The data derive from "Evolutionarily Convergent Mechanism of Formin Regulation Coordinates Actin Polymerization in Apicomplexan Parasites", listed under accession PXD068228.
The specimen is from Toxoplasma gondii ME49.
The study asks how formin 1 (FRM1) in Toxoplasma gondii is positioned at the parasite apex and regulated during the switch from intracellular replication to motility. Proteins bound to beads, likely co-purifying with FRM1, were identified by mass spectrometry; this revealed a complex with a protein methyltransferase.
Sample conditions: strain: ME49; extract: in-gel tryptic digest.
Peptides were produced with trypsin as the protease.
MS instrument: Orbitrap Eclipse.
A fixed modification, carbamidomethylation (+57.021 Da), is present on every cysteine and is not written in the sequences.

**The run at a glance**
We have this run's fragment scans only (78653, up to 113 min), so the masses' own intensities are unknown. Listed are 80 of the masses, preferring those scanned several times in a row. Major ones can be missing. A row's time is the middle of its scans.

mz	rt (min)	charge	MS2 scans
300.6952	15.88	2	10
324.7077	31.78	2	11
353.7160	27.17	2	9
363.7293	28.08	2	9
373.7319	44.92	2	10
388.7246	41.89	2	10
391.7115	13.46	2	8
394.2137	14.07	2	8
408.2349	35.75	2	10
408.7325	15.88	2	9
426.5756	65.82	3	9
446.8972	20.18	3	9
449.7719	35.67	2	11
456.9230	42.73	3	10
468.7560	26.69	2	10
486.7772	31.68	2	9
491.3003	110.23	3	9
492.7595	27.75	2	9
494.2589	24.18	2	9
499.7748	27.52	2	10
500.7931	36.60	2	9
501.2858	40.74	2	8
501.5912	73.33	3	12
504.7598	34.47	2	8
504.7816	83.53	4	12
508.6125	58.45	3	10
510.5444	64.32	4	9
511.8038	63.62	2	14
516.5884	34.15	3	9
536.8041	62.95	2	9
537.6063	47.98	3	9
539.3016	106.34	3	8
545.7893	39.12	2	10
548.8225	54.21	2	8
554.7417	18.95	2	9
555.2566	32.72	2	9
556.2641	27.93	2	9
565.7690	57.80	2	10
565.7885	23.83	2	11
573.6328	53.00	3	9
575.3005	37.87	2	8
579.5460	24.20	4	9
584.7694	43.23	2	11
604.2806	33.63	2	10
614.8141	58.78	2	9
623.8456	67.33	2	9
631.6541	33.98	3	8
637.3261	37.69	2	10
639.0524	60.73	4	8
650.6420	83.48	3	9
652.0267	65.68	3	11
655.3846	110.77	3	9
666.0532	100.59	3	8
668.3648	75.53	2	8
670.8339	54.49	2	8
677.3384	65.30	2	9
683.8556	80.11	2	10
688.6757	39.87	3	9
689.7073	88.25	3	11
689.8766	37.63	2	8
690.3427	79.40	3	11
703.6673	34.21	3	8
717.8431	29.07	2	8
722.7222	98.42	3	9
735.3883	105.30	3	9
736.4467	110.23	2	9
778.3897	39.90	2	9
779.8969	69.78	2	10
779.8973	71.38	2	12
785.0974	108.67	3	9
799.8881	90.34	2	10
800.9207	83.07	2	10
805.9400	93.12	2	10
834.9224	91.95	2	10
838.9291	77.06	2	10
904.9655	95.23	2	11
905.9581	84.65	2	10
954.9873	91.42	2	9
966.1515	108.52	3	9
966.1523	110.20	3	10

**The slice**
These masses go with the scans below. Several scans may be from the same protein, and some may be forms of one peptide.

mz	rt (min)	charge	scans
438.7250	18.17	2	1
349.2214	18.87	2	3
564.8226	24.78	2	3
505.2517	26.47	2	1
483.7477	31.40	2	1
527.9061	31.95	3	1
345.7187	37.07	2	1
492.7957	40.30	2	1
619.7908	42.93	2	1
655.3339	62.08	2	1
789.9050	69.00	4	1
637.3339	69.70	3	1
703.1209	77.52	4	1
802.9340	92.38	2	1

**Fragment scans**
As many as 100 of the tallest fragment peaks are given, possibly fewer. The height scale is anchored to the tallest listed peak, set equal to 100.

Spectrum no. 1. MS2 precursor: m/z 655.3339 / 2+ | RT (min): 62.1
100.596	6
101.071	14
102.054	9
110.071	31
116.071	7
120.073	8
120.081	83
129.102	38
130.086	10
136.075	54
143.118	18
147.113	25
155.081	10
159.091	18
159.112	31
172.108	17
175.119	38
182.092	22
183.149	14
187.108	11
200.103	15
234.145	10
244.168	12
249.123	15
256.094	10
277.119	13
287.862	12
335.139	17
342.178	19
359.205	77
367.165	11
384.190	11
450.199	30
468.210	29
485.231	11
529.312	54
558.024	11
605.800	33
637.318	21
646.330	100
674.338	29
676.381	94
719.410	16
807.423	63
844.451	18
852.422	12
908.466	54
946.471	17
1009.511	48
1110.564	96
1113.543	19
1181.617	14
Call: QATTTMFGLPSR, tentative; else QATTTMFGIPSR, tentative
Mass alone cannot separate the I and L versions.
Fragments explained for the leading candidate:
ion	m/z
y1	175.119
y3	359.205
y5	529.312
y6	676.381
y7	807.423
y8	908.466
y9	1009.511
y10	1110.564
y11	1181.617
b2	200.103
y3-NH3	342.178
b2-H2O	182.092
b4-H2O	384.190
b5-H2O	485.231
a1	101.071
a2	172.108
prec-H2O(2+)	646.330
imm F	120.081

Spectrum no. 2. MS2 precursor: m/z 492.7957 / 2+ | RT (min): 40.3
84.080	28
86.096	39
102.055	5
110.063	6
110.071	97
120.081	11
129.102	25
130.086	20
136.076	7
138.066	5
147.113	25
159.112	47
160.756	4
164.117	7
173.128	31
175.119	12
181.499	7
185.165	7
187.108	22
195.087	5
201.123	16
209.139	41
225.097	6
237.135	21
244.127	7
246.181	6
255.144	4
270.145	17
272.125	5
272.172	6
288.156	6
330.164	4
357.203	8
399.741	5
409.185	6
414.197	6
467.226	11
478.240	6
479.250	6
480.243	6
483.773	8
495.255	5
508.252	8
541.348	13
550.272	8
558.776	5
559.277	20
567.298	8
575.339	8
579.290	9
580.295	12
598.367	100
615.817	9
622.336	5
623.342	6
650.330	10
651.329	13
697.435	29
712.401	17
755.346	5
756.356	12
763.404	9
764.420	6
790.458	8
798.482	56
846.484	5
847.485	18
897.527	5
Call: SVTVGGPVLR, firm
Peaks accounted for:
ion	m/z
y1	175.119
y5	541.348
y6	598.367
y7	697.435
y8	798.482
y8(2+)	399.741
b2	187.108
b3	288.156
b3-H2O	270.145
a2	159.112
imm L/I	86.096

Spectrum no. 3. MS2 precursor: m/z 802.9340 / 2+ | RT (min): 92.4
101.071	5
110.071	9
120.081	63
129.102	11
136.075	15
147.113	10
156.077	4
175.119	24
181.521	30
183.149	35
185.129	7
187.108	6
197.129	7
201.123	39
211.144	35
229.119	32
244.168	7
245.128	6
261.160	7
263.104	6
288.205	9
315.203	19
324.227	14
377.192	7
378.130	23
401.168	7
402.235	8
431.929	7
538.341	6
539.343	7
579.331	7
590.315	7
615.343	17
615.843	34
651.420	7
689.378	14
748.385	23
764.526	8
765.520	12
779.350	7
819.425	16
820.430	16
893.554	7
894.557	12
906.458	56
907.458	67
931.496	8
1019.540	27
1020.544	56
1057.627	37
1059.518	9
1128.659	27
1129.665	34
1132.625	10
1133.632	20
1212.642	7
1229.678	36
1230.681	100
Call: DLFPLLSAGTSTSPAK, firm
Peaks accounted for:
ion	m/z
y1	147.113
y3	315.203
y4	402.235
y6	590.315
y8	748.385
y9	819.425
y10	906.458
y11	1019.540
y12	1132.625
y13	1229.678
y13(2+)	615.343
b2	229.119
y1-H2O	129.102
y13-NH3	1212.642
a2	201.123
PLL internal	324.227
imm F	120.081
y9+i	820.430

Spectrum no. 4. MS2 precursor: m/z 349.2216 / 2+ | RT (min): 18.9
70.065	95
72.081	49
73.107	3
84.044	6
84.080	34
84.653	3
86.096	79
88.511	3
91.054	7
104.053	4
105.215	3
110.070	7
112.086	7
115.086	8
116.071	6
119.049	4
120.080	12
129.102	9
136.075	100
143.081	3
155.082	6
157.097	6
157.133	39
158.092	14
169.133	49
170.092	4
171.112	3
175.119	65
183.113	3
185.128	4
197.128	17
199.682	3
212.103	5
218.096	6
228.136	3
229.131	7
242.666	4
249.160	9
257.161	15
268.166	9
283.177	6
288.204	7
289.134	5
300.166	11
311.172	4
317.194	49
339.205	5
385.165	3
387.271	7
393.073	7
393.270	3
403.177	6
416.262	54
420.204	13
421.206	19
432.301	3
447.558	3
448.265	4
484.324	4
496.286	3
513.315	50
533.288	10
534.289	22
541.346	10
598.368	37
Compared with scan 2, the neutral mass is about 287.15 Da lighter. Recurring here: that scan's y1, y5 and y6.
Call: VGGPVLR, good
Peaks accounted for:
ion	m/z
y1	175.119
y2	288.204
y3	387.271
y4	484.324
y4(2+)	242.666
y5	541.346
y6	598.368
b2	157.097
b4	311.172
y1-NH3	158.092
a2	129.102
a4	283.177
GGP internal	212.103
imm P	70.065
imm V	72.081
imm L/I	86.096
imm R-NH3	112.086

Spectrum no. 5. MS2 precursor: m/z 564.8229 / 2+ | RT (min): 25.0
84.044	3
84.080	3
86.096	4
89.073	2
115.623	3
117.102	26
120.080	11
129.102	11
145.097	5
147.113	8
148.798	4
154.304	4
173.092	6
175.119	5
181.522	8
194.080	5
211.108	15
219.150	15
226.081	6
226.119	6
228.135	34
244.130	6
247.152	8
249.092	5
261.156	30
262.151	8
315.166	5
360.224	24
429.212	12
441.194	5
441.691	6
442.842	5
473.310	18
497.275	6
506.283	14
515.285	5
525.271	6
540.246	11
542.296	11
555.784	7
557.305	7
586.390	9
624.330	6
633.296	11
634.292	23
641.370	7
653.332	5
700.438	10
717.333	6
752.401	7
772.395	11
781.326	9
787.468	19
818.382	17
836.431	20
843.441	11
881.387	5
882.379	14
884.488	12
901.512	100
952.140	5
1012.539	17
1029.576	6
Call: VQNSNLLVNK, firm
Peaks accounted for:
ion	m/z
y1	147.113
y2	261.156
y3	360.224
y4	473.310
y5	586.390
y6	700.438
y7	787.468
y8	901.512
y9	1029.576
y9(2+)	515.285
b2	228.135
b4	429.212
y1-H2O	129.102
y2-NH3	244.130
y8-NH3	884.488
y9-NH3	1012.539
y9-H2O(2+)	506.283
b2-NH3	211.108
b7-NH3	752.401
SNL internal	315.166
imm Q-NH3	84.044
imm K-NH3	84.080
imm L/I	86.096

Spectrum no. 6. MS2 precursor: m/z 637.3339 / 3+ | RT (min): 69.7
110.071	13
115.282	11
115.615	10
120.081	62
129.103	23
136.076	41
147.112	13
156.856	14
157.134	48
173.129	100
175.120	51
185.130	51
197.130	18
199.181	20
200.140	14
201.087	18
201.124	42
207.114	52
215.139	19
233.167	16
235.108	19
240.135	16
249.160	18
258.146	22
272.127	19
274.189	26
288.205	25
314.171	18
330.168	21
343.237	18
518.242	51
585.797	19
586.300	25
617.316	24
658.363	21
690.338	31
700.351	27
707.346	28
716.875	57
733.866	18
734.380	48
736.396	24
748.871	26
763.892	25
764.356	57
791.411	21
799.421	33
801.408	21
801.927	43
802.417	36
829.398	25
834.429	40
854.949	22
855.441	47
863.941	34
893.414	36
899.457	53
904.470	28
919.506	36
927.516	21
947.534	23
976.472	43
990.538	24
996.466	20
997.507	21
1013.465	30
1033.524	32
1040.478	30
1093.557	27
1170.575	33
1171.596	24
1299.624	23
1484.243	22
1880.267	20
Call: LAEALLEHETLSAEEVR, firm
Peaks accounted for:
ion	m/z
y1	175.120
y2	274.189
y6	690.338
y8	904.470
y9	1033.524
y10	1170.575
y10(2+)	585.797
y11	1299.624
b2	185.130
b3	314.171
a2	157.134
imm H	110.071
y10(2+)+i	586.300

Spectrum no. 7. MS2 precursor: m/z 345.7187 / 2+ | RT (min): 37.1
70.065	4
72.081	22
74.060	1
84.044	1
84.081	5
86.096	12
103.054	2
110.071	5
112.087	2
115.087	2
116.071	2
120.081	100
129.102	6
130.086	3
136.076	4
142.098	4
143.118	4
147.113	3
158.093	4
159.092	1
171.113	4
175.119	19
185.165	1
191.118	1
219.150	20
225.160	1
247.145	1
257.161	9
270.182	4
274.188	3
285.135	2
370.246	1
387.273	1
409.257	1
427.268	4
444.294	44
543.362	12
Call: no peptide assigned

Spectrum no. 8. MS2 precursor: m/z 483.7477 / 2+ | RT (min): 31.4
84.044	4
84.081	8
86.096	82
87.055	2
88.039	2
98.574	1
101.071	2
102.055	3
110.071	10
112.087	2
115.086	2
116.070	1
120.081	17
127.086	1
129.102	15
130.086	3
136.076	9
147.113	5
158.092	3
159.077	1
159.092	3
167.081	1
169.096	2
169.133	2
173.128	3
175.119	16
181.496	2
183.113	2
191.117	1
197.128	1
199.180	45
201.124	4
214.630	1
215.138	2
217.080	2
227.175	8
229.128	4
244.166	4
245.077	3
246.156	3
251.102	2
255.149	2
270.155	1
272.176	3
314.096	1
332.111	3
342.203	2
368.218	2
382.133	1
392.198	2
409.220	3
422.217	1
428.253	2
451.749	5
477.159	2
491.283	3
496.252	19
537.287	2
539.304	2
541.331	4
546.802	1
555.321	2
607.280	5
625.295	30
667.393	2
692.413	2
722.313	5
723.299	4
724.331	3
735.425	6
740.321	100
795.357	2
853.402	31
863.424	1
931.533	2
Call: LLDESYAR, firm
Peaks accounted for:
ion	m/z
y1	175.119
y2	246.156
y3	409.220
y4	496.252
y5	625.295
y6	740.321
y7	853.402
b2	227.175
b3	342.203
y1-NH3	158.092
y2-NH3	229.128
y5-H2O	607.280
y6-H2O	722.313
y6-NH3	723.299
a2	199.180
ES internal	217.080
DE internal	245.077
SY internal	251.102
DES-H2O internal	314.096
DES internal	332.111
imm E-H2O	84.044
imm L/I	86.096
imm D	88.039
imm E	102.055
imm R-NH3	112.087
imm Y	136.076

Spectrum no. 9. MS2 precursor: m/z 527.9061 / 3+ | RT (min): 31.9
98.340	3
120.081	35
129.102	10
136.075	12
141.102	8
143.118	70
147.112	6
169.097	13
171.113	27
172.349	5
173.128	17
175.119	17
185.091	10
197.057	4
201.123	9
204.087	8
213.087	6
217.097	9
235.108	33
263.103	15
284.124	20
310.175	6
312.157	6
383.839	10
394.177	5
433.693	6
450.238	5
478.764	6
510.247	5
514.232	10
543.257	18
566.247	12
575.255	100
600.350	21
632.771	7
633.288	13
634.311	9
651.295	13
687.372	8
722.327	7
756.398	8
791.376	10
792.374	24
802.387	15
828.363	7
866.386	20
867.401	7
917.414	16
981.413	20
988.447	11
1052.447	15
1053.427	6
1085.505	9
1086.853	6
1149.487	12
Call: AVFDPADGSAHGM[+15.9949]YK, firm
Peaks accounted for:
ion	m/z
y1	147.112
y2	310.175
y4	514.232
y5	651.295
y6	722.327
y8	866.386
y8(2+)	433.693
y9	981.413
y10	1052.447
y11	1149.487
y11(2+)	575.255
y12(2+)	632.771
b2	171.113
y1-H2O	129.102
y4-CH4SO	450.238
y8-CH4SO	802.387
y9-CH4SO	917.414
y10-CH4SO	988.447
y11-CH4SO	1085.505
y11-CH4SO(2+)	543.257
y11-H2O(2+)	566.247
a2	143.118
PA-CO internal	141.102
PA internal	169.097
DP-CO internal	185.091
DP internal	213.087
FD-CO internal	235.108
FD internal	263.103
DPA internal	284.124
imm F	120.081
imm Y	136.075

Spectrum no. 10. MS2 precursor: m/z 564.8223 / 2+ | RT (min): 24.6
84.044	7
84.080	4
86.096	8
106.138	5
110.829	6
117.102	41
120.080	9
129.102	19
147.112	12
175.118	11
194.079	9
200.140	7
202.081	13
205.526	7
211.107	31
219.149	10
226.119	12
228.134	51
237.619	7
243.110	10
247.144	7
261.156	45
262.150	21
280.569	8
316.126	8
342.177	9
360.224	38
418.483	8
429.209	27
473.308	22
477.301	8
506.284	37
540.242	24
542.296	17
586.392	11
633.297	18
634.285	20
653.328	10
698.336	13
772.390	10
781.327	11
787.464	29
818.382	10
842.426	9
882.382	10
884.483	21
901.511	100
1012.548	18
Same precursor as scan 5 and at about the same time. Shared peaks include that scan's b4, y1, y2, y3, y4, y5, y7 and y8.
Call: VQNSNLLVNK, firm
Peaks accounted for:
ion	m/z
y1	147.112
y2	261.156
y3	360.224
y4	473.308
y5	586.392
y7	787.464
y8	901.511
b2	228.134
b3	342.177
b4	429.209
y1-H2O	129.102
y8-NH3	884.483
y9-NH3	1012.548
y9-H2O(2+)	506.284
b2-NH3	211.107
a2	200.140
NS internal	202.081
QN internal	243.110
NSN internal	316.126
imm Q-NH3	84.044
imm K-NH3	84.080
imm L/I	86.096

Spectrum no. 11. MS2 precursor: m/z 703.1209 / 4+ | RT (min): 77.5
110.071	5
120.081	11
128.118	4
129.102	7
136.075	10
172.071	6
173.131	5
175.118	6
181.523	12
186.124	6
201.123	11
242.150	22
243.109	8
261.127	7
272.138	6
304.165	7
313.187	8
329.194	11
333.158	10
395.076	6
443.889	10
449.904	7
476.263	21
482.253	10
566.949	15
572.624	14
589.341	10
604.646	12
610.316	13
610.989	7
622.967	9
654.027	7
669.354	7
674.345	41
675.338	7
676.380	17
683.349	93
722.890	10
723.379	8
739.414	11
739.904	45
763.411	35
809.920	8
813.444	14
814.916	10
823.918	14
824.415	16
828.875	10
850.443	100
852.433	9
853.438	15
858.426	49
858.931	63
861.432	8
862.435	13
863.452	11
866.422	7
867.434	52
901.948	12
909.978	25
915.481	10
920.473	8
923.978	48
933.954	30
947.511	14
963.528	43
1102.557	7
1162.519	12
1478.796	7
Call: DRPPTSRPGAAATSPPSSLLSSSLFGPR, good
Peaks accounted for:
ion	m/z
y1	175.118
y3	329.194
y4	476.263
y6	676.380
y7	763.411
y8	850.443
y9	963.528
y14(2+)	722.890
b2	272.138
b14(2+)	683.349
b17(2+)	823.918
b18(2+)	867.434
b19(2+)	923.978
b14-H2O(2+)	674.345
b17-H2O(2+)	814.916
b18-H2O(2+)	858.426
b23-NH3(2+)	1102.557
SL-CO internal	173.131
SL internal	201.123
imm F	120.081
b17(2+)+i	824.415
b18-H2O(2+)+i	858.931

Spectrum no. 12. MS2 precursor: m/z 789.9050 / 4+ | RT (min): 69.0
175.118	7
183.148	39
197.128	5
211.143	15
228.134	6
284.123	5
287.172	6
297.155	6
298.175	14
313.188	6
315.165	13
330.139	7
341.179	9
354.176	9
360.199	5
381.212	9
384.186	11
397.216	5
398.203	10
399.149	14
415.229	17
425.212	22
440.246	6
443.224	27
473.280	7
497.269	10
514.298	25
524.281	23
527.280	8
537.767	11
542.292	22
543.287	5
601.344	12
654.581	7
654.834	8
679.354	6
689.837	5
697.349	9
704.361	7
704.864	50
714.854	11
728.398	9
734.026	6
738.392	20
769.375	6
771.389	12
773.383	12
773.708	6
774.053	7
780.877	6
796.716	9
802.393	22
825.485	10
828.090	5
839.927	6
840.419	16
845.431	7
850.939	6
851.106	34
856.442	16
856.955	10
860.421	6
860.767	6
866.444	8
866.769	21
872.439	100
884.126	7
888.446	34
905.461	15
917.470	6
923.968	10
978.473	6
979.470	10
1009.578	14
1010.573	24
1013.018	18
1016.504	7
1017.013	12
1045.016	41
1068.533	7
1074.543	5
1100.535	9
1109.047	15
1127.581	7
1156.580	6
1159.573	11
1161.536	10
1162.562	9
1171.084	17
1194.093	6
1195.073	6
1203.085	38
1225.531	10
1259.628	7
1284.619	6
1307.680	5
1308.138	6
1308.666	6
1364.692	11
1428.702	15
Call: GASGGLVPLSTQGGQAPHLGSGAASM[+15.9949]LHQLQGR, firm
Peaks accounted for:
ion	m/z
y1	175.118
y3	360.199
y4	473.280
y5	601.344
y6	738.392
y10	1156.580
y14	1428.702
y14(2+)	714.854
y15(2+)	771.389
y16(2+)	839.927
y17(2+)	888.446
y18(2+)	923.968
y20(2+)	1016.504
y21(2+)	1045.016
y22(2+)	1109.047
y23(2+)	1159.573
y23(3+)	773.383
y24(2+)	1203.085
y24(3+)	802.393
y25(2+)	1259.628
y26(2+)	1308.138
y26(3+)	872.439
y27(3+)	905.461
b5	330.139
b6	443.224
b7	542.292
y9-NH3	1068.533
y13-CH4SO	1307.680
y19-NH3(2+)	979.470
y21-CH4SO(2+)	1013.018
y22-NH3(2+)	1100.535
y24-CH4SO(2+)	1171.084
y24-H2O(2+)	1194.093
b6-H2O	425.212
b7-H2O	524.281
b16-NH3	1364.692
b19-NH3(2+)	856.442
a6	415.229
a7	514.298
PL-CO internal	183.148
VP internal	197.128
PL internal	211.143
GGL internal	228.134
QAP internal	297.155
PLS internal	298.175
SGGL internal	315.165
GQAP internal	354.176
PLSTQ internal	527.280
y20(2+)+i	1017.013

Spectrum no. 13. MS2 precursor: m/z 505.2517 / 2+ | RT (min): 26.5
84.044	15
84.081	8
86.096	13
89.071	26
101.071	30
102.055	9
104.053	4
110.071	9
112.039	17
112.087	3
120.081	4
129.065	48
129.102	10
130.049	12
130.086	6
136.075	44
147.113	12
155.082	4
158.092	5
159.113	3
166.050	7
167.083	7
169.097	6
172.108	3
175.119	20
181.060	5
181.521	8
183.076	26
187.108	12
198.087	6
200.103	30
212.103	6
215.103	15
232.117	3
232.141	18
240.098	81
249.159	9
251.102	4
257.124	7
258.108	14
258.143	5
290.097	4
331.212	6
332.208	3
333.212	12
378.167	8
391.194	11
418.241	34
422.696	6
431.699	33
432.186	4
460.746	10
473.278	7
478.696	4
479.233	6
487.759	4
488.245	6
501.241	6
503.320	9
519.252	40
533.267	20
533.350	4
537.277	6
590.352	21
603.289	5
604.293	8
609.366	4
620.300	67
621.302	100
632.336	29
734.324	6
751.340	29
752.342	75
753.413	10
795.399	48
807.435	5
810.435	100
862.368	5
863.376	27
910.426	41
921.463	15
Call: VDYLQSER, firm
Peaks accounted for:
ion	m/z
y1	175.119
y3	391.194
y4	519.252
y5	632.336
y6	795.399
y7	910.426
b2	215.103
b3	378.167
y1-NH3	158.092
y4-H2O	501.241
a2	187.108
imm E-H2O	84.044
imm L/I	86.096
imm Q	101.071
imm E	102.055
imm R-NH3	112.087
imm Y	136.075

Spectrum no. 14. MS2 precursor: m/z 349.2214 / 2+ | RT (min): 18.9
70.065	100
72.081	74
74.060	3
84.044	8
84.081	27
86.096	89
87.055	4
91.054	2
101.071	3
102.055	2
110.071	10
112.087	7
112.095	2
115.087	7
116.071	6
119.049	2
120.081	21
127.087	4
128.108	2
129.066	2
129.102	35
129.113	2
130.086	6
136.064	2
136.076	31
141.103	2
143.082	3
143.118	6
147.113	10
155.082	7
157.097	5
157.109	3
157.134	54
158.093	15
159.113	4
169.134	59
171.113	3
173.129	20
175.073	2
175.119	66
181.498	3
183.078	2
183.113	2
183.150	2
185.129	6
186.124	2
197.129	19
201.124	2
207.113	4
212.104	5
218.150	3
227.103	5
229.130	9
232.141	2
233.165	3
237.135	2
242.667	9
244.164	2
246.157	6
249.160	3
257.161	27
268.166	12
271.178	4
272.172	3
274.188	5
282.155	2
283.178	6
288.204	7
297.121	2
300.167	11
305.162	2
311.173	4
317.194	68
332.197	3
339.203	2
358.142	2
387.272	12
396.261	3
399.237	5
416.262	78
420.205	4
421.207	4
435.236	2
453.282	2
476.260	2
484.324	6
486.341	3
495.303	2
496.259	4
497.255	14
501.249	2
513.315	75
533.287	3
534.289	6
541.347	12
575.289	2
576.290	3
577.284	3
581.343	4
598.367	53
The same precursor as scan 4 and at about the same time. Shared peaks include that scan's b4, y1, y2, y3, y4, y4(2+), y5 and y6.
Call: VGGPVLR, good; else ALPVAAR, speculative
The fragments do not clearly separate these candidates.
Fragments explained for the leading candidate:
ion	m/z
y1	175.119
y2	288.204
y3	387.272
y4	484.324
y4(2+)	242.667
y5	541.347
y5(2+)	271.178
y6	598.367
b2	157.097
b4	311.173
y1-H2O	157.109
y1-NH3	158.093
y6-NH3	581.343
a2	129.102
a3	186.124
a4	283.178
GGP internal	212.104
imm P	70.065
imm V	72.081
imm L/I	86.096
imm R-NH3	112.087
imm R	129.113

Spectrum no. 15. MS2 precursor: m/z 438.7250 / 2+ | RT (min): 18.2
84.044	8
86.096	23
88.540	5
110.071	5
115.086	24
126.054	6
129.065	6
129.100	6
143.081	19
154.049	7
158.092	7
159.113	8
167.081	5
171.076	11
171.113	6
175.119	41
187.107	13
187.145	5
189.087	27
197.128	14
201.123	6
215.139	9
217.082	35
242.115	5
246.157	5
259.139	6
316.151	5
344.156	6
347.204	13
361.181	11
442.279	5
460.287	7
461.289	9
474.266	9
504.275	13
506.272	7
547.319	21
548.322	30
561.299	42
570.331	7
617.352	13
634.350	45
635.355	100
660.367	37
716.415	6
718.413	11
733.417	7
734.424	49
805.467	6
Call: SEVSIADR, firm
Peaks accounted for:
ion	m/z
y1	175.119
y3	361.181
y4	474.266
y5	561.299
y6	660.367
b2	217.082
b3	316.151
y1-NH3	158.092
y3-NH3	344.156
a2	189.087
imm E-H2O	84.044
imm L/I	86.096
Probably mixed in: AAVSSLATR, charge 2, m/z 438.25; its peaks: b2 143.081, y3 347.204, y4 460.287, y5 547.319, y6 634.350, y7 733.417

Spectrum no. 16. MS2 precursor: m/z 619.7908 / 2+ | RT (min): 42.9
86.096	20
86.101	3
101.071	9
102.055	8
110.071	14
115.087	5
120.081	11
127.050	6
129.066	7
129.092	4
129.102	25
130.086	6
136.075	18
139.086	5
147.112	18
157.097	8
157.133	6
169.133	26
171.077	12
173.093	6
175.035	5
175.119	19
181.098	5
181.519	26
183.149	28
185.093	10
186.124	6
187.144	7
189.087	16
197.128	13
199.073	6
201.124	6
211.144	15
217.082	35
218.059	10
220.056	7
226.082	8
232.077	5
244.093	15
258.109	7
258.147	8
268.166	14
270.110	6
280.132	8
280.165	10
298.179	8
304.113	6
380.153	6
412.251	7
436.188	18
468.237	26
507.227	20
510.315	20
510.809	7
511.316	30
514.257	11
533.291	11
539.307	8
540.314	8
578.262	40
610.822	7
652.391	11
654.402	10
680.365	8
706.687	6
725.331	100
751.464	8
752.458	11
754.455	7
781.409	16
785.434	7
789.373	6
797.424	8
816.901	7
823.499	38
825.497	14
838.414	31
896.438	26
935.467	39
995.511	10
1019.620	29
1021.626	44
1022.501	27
Call: TDSPIFAACEK, firm
Peaks accounted for:
ion	m/z
y1	147.112
y3	436.188
y4	507.227
y5	578.262
y6	725.331
y7	838.414
y8	935.467
y8(2+)	468.237
y9	1022.501
b2	217.082
b3	304.113
b5	514.257
y1-H2O	129.102
y1-NH3	130.086
y2-H2O	258.147
b2-H2O	199.073
a2	189.087
SPI-H2O internal	280.165
SPI internal	298.179
imm L/I	86.096
imm E	102.055
imm F	120.081

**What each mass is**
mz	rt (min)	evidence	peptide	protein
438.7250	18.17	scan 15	SEVSIADR	Inner membrane complex protein 22 (A0A125YHU0)
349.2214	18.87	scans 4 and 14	VGGPVLR	Uncharacterized protein (S8EVC8)
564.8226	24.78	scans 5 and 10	VQNSNLLVNK	AP2XI5
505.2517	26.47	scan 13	VDYLQSER	AP2XI5
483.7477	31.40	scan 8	LLDESYAR	ATP-dependent metallopeptidase HflB subfamily protein (S8ET60)
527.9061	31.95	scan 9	AVFDPADGSAHGM[+15.9949]YK	Inner membrane complex protein 22 (A0A125YHU0)
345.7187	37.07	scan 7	unlabelled	-
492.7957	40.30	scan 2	SVTVGGPVLR	Uncharacterized protein (S8EVC8)
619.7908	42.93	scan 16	TDSPIFAACEK	Uncharacterized protein (S8EVC8)
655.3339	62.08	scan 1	QATTTMFGLPSR (I or L uncertain)	Inner membrane complex protein 22 (A0A125YHU0)
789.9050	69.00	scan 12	GASGGLVPLSTQGGQAPHLGSGAASM[+15.9949]LHQLQGR	AP2XI5
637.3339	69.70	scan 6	LAEALLEHETLSAEEVR	ATP-dependent metallopeptidase HflB subfamily protein (S8ET60)
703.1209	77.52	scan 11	DRPPTSRPGAAATSPPSSLLSSSLFGPR	AP2XI5
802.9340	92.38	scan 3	DLFPLLSAGTSTSPAK	ATP-dependent metallopeptidase HflB subfamily protein (S8ET60)

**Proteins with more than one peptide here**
- Scans 1, 9 and 15: 3 peptides of Inner membrane complex protein 22 (TGME49_316340, A0A125YHU0). These scans cover residues 43-50, 94-105 and 214-228 of its 243 residues.
- Scans 2, 4, 14 and 16: 3 peptides of Uncharacterized protein (TGME49_247960, S8EVC8). These scans cover residues 130-139 and 280-290 of its 351 residues.
- Scans 3, 6 and 8: 3 peptides of ATP-dependent metallopeptidase HflB subfamily protein (TGME49_300020, S8ET60). These scans cover residues 278-293, 840-847 and 862-878 of its 1021 residues.
- Scans 5, 10, 11, 12 and 13: 4 peptides of AP2 domain transcription factor AP2XI-5 (AP2XI5, A0A125YFX0). These scans cover residues 360-367, 610-670 and 826-835 of its 868 residues.